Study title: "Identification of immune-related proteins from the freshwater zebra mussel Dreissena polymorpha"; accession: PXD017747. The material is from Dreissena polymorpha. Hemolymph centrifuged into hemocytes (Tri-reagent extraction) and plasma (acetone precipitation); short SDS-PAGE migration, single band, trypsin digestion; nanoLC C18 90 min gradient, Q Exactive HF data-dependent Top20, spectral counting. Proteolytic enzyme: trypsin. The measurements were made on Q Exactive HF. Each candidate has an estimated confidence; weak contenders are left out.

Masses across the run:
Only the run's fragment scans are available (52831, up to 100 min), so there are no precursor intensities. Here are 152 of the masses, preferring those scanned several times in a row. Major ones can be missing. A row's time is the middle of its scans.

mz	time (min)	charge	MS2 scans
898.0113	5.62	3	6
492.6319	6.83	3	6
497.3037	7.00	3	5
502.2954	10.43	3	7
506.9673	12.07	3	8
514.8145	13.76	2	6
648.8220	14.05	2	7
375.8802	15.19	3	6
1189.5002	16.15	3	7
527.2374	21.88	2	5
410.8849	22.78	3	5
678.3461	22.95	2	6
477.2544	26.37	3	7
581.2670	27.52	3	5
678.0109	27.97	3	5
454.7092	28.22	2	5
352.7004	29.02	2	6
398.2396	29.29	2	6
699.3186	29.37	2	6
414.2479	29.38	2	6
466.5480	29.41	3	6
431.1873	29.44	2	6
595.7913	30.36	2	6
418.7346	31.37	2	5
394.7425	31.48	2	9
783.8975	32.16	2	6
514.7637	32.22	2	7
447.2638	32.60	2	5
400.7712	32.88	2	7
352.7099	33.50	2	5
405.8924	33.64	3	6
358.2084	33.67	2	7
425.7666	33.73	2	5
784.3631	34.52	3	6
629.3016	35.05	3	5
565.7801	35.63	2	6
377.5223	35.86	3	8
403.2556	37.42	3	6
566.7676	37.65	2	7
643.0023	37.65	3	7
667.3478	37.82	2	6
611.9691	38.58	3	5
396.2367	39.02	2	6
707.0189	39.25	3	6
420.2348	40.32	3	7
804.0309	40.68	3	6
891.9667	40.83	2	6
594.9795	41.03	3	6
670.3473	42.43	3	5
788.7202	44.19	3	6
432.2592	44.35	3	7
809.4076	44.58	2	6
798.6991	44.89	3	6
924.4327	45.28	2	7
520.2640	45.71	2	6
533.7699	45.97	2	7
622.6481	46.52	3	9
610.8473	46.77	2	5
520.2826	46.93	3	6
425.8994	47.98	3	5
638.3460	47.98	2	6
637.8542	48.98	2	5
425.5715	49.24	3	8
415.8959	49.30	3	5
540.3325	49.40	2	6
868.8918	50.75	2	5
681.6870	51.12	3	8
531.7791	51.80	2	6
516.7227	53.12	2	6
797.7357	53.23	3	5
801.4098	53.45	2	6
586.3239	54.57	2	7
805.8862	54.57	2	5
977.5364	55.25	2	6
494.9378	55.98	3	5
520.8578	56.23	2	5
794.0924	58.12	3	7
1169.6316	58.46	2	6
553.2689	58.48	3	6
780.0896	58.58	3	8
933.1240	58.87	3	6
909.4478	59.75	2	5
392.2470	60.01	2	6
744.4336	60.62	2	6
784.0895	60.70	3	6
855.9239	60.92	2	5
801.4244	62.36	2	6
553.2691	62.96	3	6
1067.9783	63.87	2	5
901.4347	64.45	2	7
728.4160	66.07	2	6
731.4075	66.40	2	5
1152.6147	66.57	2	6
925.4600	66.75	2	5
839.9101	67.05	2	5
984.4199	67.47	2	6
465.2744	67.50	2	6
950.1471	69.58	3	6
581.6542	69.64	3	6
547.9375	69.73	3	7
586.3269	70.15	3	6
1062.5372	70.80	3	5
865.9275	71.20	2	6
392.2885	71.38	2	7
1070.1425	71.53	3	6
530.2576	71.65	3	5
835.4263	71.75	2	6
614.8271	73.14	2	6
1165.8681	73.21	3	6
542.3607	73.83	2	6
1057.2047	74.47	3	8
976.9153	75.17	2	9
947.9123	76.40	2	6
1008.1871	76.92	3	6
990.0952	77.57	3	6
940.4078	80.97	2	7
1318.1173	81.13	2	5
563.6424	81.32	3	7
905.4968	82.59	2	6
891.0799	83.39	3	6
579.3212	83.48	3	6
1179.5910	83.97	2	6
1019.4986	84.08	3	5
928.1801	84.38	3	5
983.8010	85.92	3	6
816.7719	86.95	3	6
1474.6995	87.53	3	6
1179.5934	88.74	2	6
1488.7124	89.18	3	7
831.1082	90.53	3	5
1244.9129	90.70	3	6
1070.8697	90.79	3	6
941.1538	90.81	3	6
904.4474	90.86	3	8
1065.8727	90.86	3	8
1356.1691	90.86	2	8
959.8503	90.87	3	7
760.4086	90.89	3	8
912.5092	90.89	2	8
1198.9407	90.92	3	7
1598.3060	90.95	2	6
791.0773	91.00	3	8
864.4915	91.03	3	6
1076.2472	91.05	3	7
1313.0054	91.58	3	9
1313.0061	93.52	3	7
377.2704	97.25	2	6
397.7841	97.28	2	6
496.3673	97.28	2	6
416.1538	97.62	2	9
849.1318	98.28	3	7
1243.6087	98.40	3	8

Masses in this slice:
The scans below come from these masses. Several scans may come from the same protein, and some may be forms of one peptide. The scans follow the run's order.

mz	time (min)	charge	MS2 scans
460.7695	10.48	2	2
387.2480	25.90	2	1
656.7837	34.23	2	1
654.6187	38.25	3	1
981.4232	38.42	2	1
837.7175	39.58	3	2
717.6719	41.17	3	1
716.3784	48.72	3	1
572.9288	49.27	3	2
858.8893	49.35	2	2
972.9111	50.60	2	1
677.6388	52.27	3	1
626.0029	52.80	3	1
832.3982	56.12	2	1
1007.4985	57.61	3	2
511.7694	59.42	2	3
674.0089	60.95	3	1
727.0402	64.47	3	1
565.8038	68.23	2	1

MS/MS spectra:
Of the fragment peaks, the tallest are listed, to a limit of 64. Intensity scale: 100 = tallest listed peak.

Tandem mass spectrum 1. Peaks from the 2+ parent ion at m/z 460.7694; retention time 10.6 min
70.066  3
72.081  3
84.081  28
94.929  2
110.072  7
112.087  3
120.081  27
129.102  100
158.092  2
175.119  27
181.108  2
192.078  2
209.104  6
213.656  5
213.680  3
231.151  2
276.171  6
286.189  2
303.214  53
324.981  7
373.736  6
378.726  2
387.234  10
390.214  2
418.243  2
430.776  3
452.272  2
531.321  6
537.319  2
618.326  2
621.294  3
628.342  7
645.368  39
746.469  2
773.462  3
Annotated peaks: y1 +R (175.119) | y2 +K (303.214) | y3 +D (418.243) | y4 +L (531.321) | y5 +N (645.368) | y6 +K (773.462) | y6 2+ (387.234) | b2 +FK (276.171) | b3 +N (390.214) | b5 +LD (618.326) | y1-NH3 (158.092) | y2-NH3 (286.189) | y5-NH3 (628.342) | immonium K-NH3 (84.081) | immonium R-NH3 (112.087) | immonium F (120.081)
What it could be:
* FKNLDKR, 0.99
Protein: Actin-related protein 2/3 complex subunit (DPMN_024500, A0A9D4RBN6)

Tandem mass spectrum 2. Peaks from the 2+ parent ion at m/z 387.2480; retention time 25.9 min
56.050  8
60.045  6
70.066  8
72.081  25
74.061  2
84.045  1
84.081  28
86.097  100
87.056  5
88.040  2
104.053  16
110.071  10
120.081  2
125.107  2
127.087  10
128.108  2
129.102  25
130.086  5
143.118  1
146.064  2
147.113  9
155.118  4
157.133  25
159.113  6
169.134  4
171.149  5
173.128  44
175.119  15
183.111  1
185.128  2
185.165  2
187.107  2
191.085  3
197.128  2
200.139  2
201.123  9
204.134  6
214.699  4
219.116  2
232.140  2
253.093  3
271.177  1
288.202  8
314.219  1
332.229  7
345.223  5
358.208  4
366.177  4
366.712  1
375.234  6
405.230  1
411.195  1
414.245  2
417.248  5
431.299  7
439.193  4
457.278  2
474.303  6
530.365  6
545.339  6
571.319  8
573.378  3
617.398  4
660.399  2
Annotated peaks: y1 +K (147.113) | y2 +G (204.134) | y3 +K[+43.0058] (375.234) | y4 +V (474.303) | y6 +SV (660.399) | b2 +LS (201.123) | y1-H2O (129.102) | y1-NH3 (130.086) | y2-NH3 (187.107) | y3-NH3 (358.208) | y4-NH3 (457.278) | b2-H2O (183.111) | a2 (173.128) | internal VK[+43.0058] (271.177) | immonium S (60.045) | immonium V (72.081) | immonium K-NH3 (84.081) | immonium L/I (86.097)
What it could be:
* LSVVK[+43.0058]GK, 0.75
Protein: Actin-related protein 2/3 complex subunit (DPMN_024500, A0A9D4RBN6), if the peptide is right

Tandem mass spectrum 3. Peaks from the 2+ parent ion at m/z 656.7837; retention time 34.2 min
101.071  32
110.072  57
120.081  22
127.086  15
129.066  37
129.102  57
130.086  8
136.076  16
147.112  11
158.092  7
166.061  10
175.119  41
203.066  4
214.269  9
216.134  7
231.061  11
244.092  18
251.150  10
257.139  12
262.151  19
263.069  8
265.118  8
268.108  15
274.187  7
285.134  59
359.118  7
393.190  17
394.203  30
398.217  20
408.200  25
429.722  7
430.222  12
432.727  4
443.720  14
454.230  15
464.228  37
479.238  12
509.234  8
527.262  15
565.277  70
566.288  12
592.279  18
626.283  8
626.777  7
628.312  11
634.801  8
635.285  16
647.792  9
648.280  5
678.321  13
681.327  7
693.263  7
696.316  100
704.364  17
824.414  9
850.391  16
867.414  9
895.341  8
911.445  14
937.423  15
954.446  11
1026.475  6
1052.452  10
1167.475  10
Annotated peaks: y1 +R (175.119) | y2 +S (262.151) | y3 +M (393.190) | y4 +A (464.228) | y5 +T (565.277) | y6 +M (696.316) | y7 +K[+43.0058] (867.414) | y8 +S (954.446) | b2 +GA (129.066) | b3 +D (244.092) | b4 +D (359.118) | y1-NH3 (158.092) | y7-NH3 (850.391) | y8-NH3 (937.423) | y9-NH3 (1052.452) | y10-NH3 (1167.475) | a2 (101.071) | internal DS (203.066) | internal DD (231.061)
What it could be:
* GADDSK[+43.0058]MTAMSR, 0.90
Protein: Actin-related protein 2/3 complex subunit (DPMN_024500, A0A9D4RBN6)

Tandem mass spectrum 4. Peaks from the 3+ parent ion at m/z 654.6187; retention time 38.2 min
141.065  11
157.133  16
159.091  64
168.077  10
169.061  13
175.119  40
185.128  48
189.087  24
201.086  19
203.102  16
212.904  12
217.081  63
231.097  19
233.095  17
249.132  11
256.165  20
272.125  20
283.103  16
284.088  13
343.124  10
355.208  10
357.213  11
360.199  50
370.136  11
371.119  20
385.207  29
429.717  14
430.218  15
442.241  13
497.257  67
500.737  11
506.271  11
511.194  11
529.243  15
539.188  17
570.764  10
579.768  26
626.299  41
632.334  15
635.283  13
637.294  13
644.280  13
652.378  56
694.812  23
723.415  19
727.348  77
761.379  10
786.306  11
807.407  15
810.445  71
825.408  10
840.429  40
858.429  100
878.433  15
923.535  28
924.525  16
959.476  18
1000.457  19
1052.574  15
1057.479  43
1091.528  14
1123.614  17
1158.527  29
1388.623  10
Annotated peaks: y1 +R (175.119) | y3 +GQ (360.199) | y4 +H (497.257) | y4 2+ (249.132) | y5 +E (626.299) | y6 +T (727.348) | y7 +L (840.429) | y8 +C[+57.0215] (1000.457) | y8 2+ (500.737) | y9 +G (1057.479) | y9 2+ (529.243) | y10 +T (1158.527) | y10 2+ (579.768) | y11 2+ +E (644.280) | y12 +T (1388.623) | y12 2+ (694.812) | y10-H2O 2+ (570.764) | y11-H2O 2+ (635.283) | b2-H2O (168.077) | b2-NH3 (169.061) | b3-H2O (283.103) | b3-NH3 (284.088) | b4-H2O (370.136) | b4-NH3 (371.119) | b7-H2O (786.306) | internal TE-CO (203.102) | internal TE (231.097) | immonium W (159.091)
What it could be:
* QGDSWTETGC[+57.0215]LTEHGQR, 0.99
Protein: Actin-related protein 2/3 complex subunit (DPMN_024500, A0A9D4RBN6)

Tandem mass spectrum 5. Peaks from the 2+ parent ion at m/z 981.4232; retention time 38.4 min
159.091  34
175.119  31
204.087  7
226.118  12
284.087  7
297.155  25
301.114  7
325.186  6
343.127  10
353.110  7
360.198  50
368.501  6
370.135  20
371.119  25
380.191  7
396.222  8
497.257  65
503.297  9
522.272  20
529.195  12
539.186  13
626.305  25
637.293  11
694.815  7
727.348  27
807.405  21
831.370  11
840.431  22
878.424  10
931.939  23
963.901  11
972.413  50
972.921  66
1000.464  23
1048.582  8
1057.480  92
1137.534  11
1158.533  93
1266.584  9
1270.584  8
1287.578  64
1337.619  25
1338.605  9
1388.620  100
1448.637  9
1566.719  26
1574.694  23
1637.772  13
Same neutral mass as scan 4, at another charge and at about the same time. Shared peaks include that scan's y5, y6, y7, y8, y9, y10, y12 and y12 2+.
Annotated peaks: y1 +R (175.119) | y3 +GQ (360.198) | y4 +H (497.257) | y5 +E (626.305) | y6 +T (727.348) | y7 +L (840.431) | y8 +C[+57.0215] (1000.464) | y9 +G (1057.480) | y10 +T (1158.533) | y11 +E (1287.578) | y12 +T (1388.620) | y12 2+ (694.815) | y13 +W (1574.694) | y14 2+ +S (831.370) | b3 +QGD (301.114) | b3-NH3 (284.087) | b4-H2O (370.135) | b4-NH3 (371.119) | prec-H2O 2+ (972.413) | immonium W (159.091) | prec-H2O 2+ 13C (972.921)
What it could be:
* QGDSWTETGC[+57.0215]LTEHGQR, 0.99
Protein: Actin-related protein 2/3 complex subunit (DPMN_024500, A0A9D4RBN6)

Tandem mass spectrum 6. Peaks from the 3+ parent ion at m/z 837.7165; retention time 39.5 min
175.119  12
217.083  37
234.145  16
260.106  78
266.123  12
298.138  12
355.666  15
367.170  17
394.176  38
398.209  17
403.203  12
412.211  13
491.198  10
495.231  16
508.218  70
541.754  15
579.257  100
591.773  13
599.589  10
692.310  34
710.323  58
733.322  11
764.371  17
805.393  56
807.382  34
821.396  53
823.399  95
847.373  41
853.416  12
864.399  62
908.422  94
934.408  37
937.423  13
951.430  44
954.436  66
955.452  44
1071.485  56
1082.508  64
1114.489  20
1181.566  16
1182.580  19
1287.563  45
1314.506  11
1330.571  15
Annotated peaks: y2 +SK (234.145) | y3 +C[+57.0215] (394.176) | y4 +N (508.218) | y5 +A (579.257) | y7 +GK[+43.0058] (807.382) | y8 +G (864.399) | y9 +S (951.430) | y10 +Y (1114.489) | y12 +SE (1330.571) | b3 +TQH (367.170) | b4 +Q (495.231) | b6 +NT (710.323) | b6 2+ (355.666) | b7 +I (823.399) | b7 2+ (412.211) | b8 +M (954.436) | b9 +Q (1082.508) | b9 2+ (541.754) | b10 +V (1181.566) | y4-NH3 (491.198) | y6-NH3 (733.322) | y8-NH3 (847.373) | y9-NH3 (934.408) | b6-H2O (692.310) | b7-H2O (805.393) | b7-H2O 2+ (403.203) | b8-NH3 (937.423) | internal SE (217.083) | internal MQ (260.106) | internal QH (266.123)
What it could be:
* TQHQNTIMQVSEYSGGK[+43.0058]ANC[+57.0215]SK, 0.90
Protein: Actin-related protein 2/3 complex subunit (DPMN_024500, A0A9D4RBN6)

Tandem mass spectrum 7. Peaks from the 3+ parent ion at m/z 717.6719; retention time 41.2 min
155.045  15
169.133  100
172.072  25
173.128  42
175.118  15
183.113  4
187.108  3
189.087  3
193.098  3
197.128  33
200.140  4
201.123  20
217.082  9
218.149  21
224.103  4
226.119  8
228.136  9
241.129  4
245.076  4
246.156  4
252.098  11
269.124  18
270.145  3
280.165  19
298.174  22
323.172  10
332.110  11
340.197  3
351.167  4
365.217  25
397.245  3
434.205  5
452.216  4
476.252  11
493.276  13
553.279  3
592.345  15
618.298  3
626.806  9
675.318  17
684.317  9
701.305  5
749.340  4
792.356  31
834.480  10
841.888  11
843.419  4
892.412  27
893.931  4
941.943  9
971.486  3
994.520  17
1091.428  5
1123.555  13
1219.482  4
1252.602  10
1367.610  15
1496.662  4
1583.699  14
Annotated peaks: -
What it could be: unassigned

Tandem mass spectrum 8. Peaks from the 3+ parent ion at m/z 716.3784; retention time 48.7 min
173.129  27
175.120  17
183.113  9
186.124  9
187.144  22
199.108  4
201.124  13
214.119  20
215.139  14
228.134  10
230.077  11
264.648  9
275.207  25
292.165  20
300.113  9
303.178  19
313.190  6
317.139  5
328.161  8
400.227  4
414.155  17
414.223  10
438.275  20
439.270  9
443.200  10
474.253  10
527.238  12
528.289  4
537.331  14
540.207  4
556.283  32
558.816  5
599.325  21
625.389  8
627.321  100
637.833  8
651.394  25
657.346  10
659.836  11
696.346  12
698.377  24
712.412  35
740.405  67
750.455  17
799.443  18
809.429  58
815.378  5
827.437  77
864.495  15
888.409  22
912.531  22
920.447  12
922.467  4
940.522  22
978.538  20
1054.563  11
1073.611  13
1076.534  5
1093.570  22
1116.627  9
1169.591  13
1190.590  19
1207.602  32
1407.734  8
Annotated peaks: y2 +KK (275.207) | y3 +Y (438.275) | y6 +VNV (750.455) | y7 +N (864.495) | y8 +N (978.538) | y9 +D (1093.570) | y10 +N (1207.602) | y12 +SL (1407.734) | b4 (443.200) | b5 +L (556.283) | b6 +A (627.321) | b7 +L (740.405) | b8 +S (827.437) | b8 2+ (414.223) | b9 +L (940.522) | b10 +N (1054.563) | b11 +D (1169.591) | y9-NH3 (1076.534) | y10-NH3 (1190.590) | b8-H2O (809.429) | a5 (528.289) | a6 (599.325) | a7 (712.412) | a8 (799.443) | a9 (912.531) | internal LS-CO (173.129) | internal LS-H2O (183.113) | internal NV-CO (186.124) | internal LS (201.124) | internal NV (214.119) | internal LN (228.134) | internal ND (230.077) | internal YK (292.165) | internal VNV (313.190) | internal NNV (328.161)
What it could be:
* DRNGLALSLNDNNVNVYKK, 0.99
Protein: Actin-related protein 2/3 complex subunit (DPMN_024500, A0A9D4RBN6)

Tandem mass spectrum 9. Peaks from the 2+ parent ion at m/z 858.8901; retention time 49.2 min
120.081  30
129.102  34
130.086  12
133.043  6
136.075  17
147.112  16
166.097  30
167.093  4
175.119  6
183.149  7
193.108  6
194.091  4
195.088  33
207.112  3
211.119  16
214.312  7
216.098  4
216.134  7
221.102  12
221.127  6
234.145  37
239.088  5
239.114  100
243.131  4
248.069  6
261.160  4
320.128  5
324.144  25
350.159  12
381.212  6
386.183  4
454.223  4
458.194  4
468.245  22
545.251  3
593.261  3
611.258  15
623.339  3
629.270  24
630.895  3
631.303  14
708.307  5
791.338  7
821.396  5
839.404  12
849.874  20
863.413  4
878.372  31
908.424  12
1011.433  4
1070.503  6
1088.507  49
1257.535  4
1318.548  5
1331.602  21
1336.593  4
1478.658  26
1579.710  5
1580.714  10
Annotated peaks: y1 +K (147.112) | y2 +S (234.145) | y3 +F (381.212) | y4 +S (468.245) | y5 +Y (631.303) | y6 +C[+57.0215] (791.338) | y7 +S (878.372) | y9 +PI (1088.507) | y12 +GGE (1331.602) | y13 +F (1478.658) | y14 +T (1579.710) | b2 +HT (239.114) | b3 +F (386.183) | b6 +GGE (629.270) | b8 +PI (839.404) | y1-H2O (129.102) | y1-NH3 (130.086) | y2-H2O (216.134) | y9-H2O (1070.503) | y11-NH3 (1257.535) | b2-H2O (221.102) | b6-H2O (611.258) | b7-H2O (708.307) | b8-H2O (821.396) | b9-H2O (908.424) | b12-H2O (1318.548) | a2 (211.119) | prec-H2O 2+ (849.874) | internal SC[+57.0215] (248.069) | immonium F (120.081) | immonium C(cam) (133.043) | immonium Y (136.075)
What it could be:
* HTFGGEPISC[+57.0215]YSFSK, 0.99
Protein: Actin-related protein 2/3 complex subunit (DPMN_024500, A0A9D4RBN6)

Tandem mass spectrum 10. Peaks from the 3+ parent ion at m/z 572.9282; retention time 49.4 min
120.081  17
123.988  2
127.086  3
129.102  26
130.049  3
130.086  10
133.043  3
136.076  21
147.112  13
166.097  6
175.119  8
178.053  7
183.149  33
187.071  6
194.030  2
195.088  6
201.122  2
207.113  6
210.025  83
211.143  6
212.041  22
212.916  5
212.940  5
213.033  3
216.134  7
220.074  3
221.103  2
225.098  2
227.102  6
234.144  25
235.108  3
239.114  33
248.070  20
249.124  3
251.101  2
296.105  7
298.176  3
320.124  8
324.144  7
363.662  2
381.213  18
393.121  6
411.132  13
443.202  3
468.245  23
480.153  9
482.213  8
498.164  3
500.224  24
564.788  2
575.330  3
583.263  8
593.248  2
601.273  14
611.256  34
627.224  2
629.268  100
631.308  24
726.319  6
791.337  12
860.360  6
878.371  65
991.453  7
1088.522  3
Same neutral mass as scan 9, in a different charge state and at about the same time. Recurring here: that scan's b6, y1, y2, y3, y4, y5, y6 and y7.
Annotated peaks: y1 +K (147.112) | y2 +S (234.144) | y3 +F (381.213) | y4 +S (468.245) | y5 +Y (631.308) | y6 +C[+57.0215] (791.337) | y7 +S (878.371) | y8 +I (991.453) | b2 +HT (239.114) | b4 +FG (443.202) | b5 +G (500.224) | b6 +E (629.268) | b7 +P (726.319) | b7 2+ (363.662) | y1-H2O (129.102) | y1-NH3 (130.086) | y2-H2O (216.134) | y7-H2O (860.360) | b2-H2O (221.103) | b5-H2O (482.213) | b6-H2O (611.256) | a6 (601.273) | internal PI-CO (183.149) | internal GE (187.071) | internal IS (201.122) | internal SF-CO (207.113) | internal PI (211.143) | internal SC[+57.0215]-CO (220.074) | internal EP (227.102) | internal SF (235.108) | internal SC[+57.0215] (248.070) | internal TF (249.124) | internal YS (251.101) | internal PIS (298.176) | internal SC[+57.0215]Y-H2O (393.121) | internal SC[+57.0215]Y (411.132) | internal SC[+57.0215]YS (498.164) | immonium F (120.081) | immonium C(cam) (133.043) | immonium Y (136.076)
What it could be:
* HTFGGEPISC[+57.0215]YSFSK, 0.99
Protein: Actin-related protein 2/3 complex subunit (DPMN_024500, A0A9D4RBN6)

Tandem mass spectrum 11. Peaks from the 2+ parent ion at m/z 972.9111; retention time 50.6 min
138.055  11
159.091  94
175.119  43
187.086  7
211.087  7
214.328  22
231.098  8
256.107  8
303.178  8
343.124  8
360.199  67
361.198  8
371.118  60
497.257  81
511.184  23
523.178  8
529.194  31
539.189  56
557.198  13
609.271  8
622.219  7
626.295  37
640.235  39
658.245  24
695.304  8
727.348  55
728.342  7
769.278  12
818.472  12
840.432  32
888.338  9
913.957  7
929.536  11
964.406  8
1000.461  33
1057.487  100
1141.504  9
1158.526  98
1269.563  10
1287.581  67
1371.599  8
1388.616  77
Relative to scan 5, this peptide measures about 17.02 Da lighter. Recurring here: that scan's y5, y6, y7, y8, y9, y10, y11 and y12.
Annotated peaks: y1 +R (175.119) | y2 +Q (303.178) | y3 +G (360.199) | y4 +H (497.257) | y5 +E (626.295) | y6 +T (727.348) | y7 +L (840.432) | y8 +C[+57.0215] (1000.461) | y9 +G (1057.487) | y10 +T (1158.526) | y11 +E (1287.581) | y12 +T (1388.616) | b4 (371.118) | b5 +W (557.198) | b6 +T (658.245) | b8 +ET (888.338) | y5-NH3 (609.271) | y10-NH3 (1141.504) | y11-H2O (1269.563) | y12-NH3 (1371.599) | b5-H2O (539.189) | b6-H2O (640.235) | b7-H2O (769.278) | a4 (343.124) | prec-NH3 2+ (964.406) | internal TE (231.098) | immonium W (159.091)
What it could be:
* [-17.0265]-QGDSWTETGC[+57.0215]LTEHGQR, 0.99
Protein: Actin-related protein 2/3 complex subunit (DPMN_024500, A0A9D4RBN6)

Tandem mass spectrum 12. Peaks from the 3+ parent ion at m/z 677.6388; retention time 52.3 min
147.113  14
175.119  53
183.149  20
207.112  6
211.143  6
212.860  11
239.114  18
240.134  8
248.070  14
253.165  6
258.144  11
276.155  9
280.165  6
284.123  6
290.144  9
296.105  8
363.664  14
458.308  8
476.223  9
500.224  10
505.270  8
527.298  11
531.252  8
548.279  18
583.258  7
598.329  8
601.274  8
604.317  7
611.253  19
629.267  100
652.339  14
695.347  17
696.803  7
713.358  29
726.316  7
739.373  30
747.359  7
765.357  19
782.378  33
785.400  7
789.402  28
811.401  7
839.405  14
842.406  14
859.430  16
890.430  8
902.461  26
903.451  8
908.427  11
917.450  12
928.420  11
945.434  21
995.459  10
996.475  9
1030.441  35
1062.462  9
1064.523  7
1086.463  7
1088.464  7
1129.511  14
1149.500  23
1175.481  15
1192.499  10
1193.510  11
Compared with scan 9, this peptide measures about 314.13 Da heavier. Shared peaks include that scan's b2, b6 and b8. Shifted by that mass: scan 9's y2 to 548.279 (y4 here), y3 to 695.347 (y5 here), y4 to 782.378 (y6 here), y5 to 945.434 (y7 here), y7 to 1192.499 (y9 here).
Annotated peaks: y1 +R (175.119) | y2 +D (290.144) | y4 +SK[+43.0058] (548.279) | y5 +F (695.347) | y6 +S (782.378) | y7 +Y (945.434) | y9 +SC[+57.0215] (1192.499) | b2 +HT (239.114) | b5 +FGG (500.224) | b6 +E (629.267) | b7 +P (726.316) | b7 2+ (363.664) | b8 +I (839.405) | b10 +SC[+57.0215] (1086.463) | y4-NH3 (531.252) | y6-NH3 (765.357) | y7-NH3 (928.420) | y9-NH3 (1175.481) | b6-H2O (611.253) | b9-H2O (908.427) | a6 (601.274) | internal PI-CO (183.149) | internal PI (211.143) | internal SC[+57.0215] (248.070) | internal GEP (284.123) | y9 13C (1193.510)
What it could be:
* HTFGGEPISC[+57.0215]YSFSK[+43.0058]DR, 0.90
Protein: Actin-related protein 2/3 complex subunit (DPMN_024500, A0A9D4RBN6)

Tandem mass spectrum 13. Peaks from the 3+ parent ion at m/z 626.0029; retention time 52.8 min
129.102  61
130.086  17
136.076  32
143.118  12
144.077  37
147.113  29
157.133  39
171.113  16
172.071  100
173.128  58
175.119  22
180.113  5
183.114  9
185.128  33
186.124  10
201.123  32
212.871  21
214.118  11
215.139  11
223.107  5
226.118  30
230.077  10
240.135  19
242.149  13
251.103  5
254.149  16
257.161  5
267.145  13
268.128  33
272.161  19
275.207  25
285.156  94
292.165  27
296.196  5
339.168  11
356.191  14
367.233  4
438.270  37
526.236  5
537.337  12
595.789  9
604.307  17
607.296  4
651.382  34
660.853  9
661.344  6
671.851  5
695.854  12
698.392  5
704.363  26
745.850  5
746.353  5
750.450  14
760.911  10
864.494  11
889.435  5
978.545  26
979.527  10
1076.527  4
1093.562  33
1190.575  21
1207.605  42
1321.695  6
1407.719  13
Relative to scan 8, this peptide measures about 271.13 Da lighter. The peaks in common include scan 8's y2, y3, y6, y7, y8, y9, y10 and y12. Shifted by that mass: scan 8's b4 to 172.071 (b2 here), b5 to 285.156 (b3 here), b6 to 356.191 (b4 here).
Annotated peaks: y1 +K (147.113) | y2 +K (275.207) | y3 +Y (438.270) | y4 +V (537.337) | y5 +N (651.382) | y6 +V (750.450) | y7 +N (864.494) | y8 +N (978.545) | y9 +D (1093.562) | y10 +N (1207.605) | y10 2+ (604.307) | y11 2+ +L (660.853) | y12 +S (1407.719) | y12 2+ (704.363) | y13 2+ +L (760.911) | b2 +NG (172.071) | b3 +L (285.156) | b4 +A (356.191) | y1-H2O (129.102) | y1-NH3 (130.086) | y9-NH3 (1076.527) | y10-NH3 (1190.575) | y10-NH3 2+ (595.789) | y12-NH3 2+ (695.854) | b3-H2O (267.145) | b3-NH3 (268.128) | b4-NH3 (339.168) | a2 (144.077) | a3 (257.161) | internal GL-CO (143.118) | internal LA-CO (157.133) | internal GL (171.113) | internal LS-CO (173.128) | internal LS-H2O (183.114) | internal LA (185.128) | internal NV-CO (186.124) | internal LS (201.123) | internal NV (214.118) | internal ND (230.077) | internal GLA (242.149) | internal ALS-H2O (254.149) | internal ALS (272.161) | internal YK (292.165) | immonium Y (136.076)
What it could be:
* NGLALSLNDNNVNVYKK, 0.99
Protein: Actin-related protein 2/3 complex subunit (DPMN_024500, A0A9D4RBN6)

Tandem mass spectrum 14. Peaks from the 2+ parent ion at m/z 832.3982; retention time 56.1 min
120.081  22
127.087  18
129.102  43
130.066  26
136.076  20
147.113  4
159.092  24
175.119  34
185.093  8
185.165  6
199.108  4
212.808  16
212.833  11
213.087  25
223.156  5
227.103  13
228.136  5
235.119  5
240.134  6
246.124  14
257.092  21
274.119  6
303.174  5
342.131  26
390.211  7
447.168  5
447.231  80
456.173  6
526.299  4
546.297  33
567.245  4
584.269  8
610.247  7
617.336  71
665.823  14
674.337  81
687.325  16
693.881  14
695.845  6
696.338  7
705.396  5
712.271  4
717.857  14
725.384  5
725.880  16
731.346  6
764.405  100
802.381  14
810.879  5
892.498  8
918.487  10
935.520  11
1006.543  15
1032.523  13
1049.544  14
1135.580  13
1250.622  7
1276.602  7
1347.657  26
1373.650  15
Annotated peaks: -
What it could be: not identified

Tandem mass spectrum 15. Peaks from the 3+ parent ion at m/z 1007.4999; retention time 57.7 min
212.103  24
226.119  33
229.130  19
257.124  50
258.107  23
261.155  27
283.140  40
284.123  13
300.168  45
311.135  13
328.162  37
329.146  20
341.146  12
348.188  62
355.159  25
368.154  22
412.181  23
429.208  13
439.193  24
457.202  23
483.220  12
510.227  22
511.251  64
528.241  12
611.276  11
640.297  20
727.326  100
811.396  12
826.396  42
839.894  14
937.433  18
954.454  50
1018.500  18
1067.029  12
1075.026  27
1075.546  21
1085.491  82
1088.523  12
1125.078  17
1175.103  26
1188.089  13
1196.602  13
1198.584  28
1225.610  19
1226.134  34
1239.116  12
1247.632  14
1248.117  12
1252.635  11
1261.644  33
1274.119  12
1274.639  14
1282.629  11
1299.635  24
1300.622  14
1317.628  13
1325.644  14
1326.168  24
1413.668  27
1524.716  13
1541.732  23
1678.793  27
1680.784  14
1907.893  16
Annotated peaks: -
What it could be: no reliable match

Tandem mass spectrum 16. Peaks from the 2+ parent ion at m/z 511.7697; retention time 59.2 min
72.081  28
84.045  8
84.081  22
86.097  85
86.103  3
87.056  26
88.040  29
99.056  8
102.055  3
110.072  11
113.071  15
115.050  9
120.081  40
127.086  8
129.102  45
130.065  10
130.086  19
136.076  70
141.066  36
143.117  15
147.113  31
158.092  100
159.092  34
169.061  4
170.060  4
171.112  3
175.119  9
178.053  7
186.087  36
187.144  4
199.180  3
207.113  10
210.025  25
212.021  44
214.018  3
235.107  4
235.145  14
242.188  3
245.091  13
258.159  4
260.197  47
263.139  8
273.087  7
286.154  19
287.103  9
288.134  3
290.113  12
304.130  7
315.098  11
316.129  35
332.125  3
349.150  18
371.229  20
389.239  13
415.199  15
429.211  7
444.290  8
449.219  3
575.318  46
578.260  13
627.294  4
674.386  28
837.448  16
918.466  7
Annotated peaks: y1 +K (147.113) | y2 +L (260.197) | y3 +E (389.239) | y4 +W (575.318) | y5 +V (674.386) | y6 +Y (837.448) | b2 +NA (186.087) | b3 +Y (349.150) | y1-H2O (129.102) | y1-NH3 (130.086) | y2-H2O (242.188) | y3-H2O (371.229) | b2-NH3 (169.061) | b3-NH3 (332.125) | a1 (87.056) | a2 (158.092) | internal AY-CO (207.113) | internal AY (235.107) | internal YV-CO (235.145) | internal VW-CO (258.159) | internal YV (263.139) | internal VW (286.154) | internal WE-CO (288.134) | internal WE (316.129) | internal VWE (415.199) | internal WEL (429.211) | internal YVW (449.219) | internal YVWE (578.260) | immonium V (72.081) | immonium E-H2O (84.045) | immonium K-NH3 (84.081) | immonium L/I (86.097) | immonium E (102.055) | immonium Y (136.076) | immonium W (159.092)
What it could be:
* NAYVWELK, 0.99
Protein: Actin-related protein 2/3 complex subunit (DPMN_024500, A0A9D4RBN6)

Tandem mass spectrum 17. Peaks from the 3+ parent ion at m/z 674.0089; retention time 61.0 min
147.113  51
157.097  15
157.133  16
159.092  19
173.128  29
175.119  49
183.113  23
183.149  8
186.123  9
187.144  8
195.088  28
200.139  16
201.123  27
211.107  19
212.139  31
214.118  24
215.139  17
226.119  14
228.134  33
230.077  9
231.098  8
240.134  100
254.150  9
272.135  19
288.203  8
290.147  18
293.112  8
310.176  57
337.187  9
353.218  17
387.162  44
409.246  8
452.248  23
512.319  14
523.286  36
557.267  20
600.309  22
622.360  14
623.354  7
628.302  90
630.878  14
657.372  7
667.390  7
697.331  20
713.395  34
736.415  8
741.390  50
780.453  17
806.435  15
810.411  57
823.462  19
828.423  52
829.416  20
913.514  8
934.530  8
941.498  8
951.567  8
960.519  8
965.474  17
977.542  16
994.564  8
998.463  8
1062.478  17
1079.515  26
Annotated peaks: y1 +K (147.113) | y2 +Y (310.176) | y3 +V (409.246) | y4 +N (523.286) | y5 +V (622.360) | y8 +DNN (965.474) | y9 +N (1079.515) | b2 +DR (272.135) | b3 +N[+0.9840] (387.162) | b5 +GL (557.267) | b6 +A (628.302) | b7 +L (741.390) | b8 +S (828.423) | b9 +L (941.498) | y9-NH3 (1062.478) | b8-H2O (810.411) | a6 (600.309) | a7 (713.395) | a9 (913.514)
What it could be:
* DRN[+0.9840]GLALSLNDNNVNVYK, 0.98
Protein: Actin-related protein 2/3 complex subunit (DPMN_024500, A0A9D4RBN6)

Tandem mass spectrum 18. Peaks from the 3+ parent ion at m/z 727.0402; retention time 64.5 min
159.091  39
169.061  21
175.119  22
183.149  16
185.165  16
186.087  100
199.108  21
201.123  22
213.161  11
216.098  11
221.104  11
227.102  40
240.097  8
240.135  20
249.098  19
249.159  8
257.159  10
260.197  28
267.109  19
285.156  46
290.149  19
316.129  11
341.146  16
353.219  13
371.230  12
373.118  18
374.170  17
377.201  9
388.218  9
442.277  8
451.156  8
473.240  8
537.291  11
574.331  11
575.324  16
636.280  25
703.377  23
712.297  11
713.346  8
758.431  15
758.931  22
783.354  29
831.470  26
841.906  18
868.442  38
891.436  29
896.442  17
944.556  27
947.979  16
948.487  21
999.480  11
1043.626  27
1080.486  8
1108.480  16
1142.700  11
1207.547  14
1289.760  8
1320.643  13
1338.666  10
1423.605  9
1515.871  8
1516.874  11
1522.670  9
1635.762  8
Annotated peaks: y2 +LK (260.197) | y4 +WE (575.324) | y14 2+ (841.906) | y15 2+ +V (891.436) | y16 2+ +L (947.979) | b2 +AN (186.087) | b3 +V (285.156) | y3-H2O (371.230) | b2-NH3 (169.061) | b9-H2O (868.442) | a3 (257.159) | immonium W (159.091) | y16 2+ 13C (948.487)
What it could be:
* ANVLVTC[+57.0215]GADRNAYVWELK, 0.90
Protein: Actin-related protein 2/3 complex subunit (DPMN_024500, A0A9D4RBN6)

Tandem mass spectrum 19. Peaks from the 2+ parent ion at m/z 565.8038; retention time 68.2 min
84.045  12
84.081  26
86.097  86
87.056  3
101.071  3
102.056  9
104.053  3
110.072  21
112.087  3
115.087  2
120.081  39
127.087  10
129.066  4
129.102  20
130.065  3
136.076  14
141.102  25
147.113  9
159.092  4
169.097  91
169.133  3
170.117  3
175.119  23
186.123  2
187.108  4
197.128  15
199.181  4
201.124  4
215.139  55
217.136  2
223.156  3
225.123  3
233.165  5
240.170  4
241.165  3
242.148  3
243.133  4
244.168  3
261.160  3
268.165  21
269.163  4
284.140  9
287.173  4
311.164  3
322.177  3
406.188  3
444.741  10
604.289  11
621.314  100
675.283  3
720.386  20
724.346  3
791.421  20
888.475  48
Annotated peaks: y1 +R (175.119) | y4 +PWY (621.314) | y4 2+ (311.164) | y5 +V (720.386) | y6 +A (791.421) | y7 +P (888.475) | y7 2+ (444.741) | b2 +EI (243.133) | y4-NH3 (604.289) | b2-H2O (225.123) | b3-H2O (322.177) | a1 (102.056) | a2 (215.139) | internal PA-CO (141.102) | internal PA (169.097) | internal VP-CO (169.133) | internal VP (197.128) | internal PAV (268.165) | internal PW (284.140) | immonium E-H2O (84.045) | immonium L/I (86.097) | immonium R-NH3 (112.087) | immonium Y (136.076) | immonium W (159.092)
What it could be:
* EIPAVPWYR, 0.98
Protein: Transmembrane 9 superfamily member (DPMN_183199, A0A9D4I5C3)

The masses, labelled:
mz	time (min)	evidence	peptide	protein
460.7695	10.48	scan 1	FKNLDKR	Actin-related protein 2/3 complex subunit (A0A9D4RBN6)
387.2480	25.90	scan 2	LSVVK[+43.0058]GK (uncertain)	Actin-related protein 2/3 complex subunit (A0A9D4RBN6), if the peptide is right
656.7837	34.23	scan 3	GADDSK[+43.0058]MTAMSR	Actin-related protein 2/3 complex subunit (A0A9D4RBN6)
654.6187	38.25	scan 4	QGDSWTETGC[+57.0215]LTEHGQR	Actin-related protein 2/3 complex subunit (A0A9D4RBN6)
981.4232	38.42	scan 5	QGDSWTETGC[+57.0215]LTEHGQR	Actin-related protein 2/3 complex subunit (A0A9D4RBN6)
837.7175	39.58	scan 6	TQHQNTIMQVSEYSGGK[+43.0058]ANC[+57.0215]SK	Actin-related protein 2/3 complex subunit (A0A9D4RBN6)
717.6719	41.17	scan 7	unknown	-
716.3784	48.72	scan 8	DRNGLALSLNDNNVNVYKK	Actin-related protein 2/3 complex subunit (A0A9D4RBN6)
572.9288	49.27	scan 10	HTFGGEPISC[+57.0215]YSFSK	Actin-related protein 2/3 complex subunit (A0A9D4RBN6)
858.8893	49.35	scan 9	HTFGGEPISC[+57.0215]YSFSK	Actin-related protein 2/3 complex subunit (A0A9D4RBN6)
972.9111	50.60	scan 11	[-17.0265]-QGDSWTETGC[+57.0215]LTEHGQR	Actin-related protein 2/3 complex subunit (A0A9D4RBN6)
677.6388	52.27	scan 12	HTFGGEPISC[+57.0215]YSFSK[+43.0058]DR	Actin-related protein 2/3 complex subunit (A0A9D4RBN6)
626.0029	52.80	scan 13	NGLALSLNDNNVNVYKK	Actin-related protein 2/3 complex subunit (A0A9D4RBN6)
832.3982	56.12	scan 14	unknown	-
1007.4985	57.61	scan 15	unknown	-
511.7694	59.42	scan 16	NAYVWELK	Actin-related protein 2/3 complex subunit (A0A9D4RBN6)
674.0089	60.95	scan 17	DRN[+0.9840]GLALSLNDNNVNVYK	Actin-related protein 2/3 complex subunit (A0A9D4RBN6)
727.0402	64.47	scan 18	ANVLVTC[+57.0215]GADRNAYVWELK	Actin-related protein 2/3 complex subunit (A0A9D4RBN6)
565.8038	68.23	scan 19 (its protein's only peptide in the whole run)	EIPAVPWYR	Transmembrane 9 superfamily member (A0A9D4I5C3) (rests on one peptide)

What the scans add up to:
- Scans 1, 3, 4, 5, 6, 8, 9, 10, 11, 12, 13, 16, 17 and 18: 11 peptides of Actin-related protein 2/3 complex subunit (DPMN_024500, A0A9D4RBN6). These scans cover residues 5-55, 65-83, 291-309 and 322-343 of its 371 residues. Scan 2 may belong here too.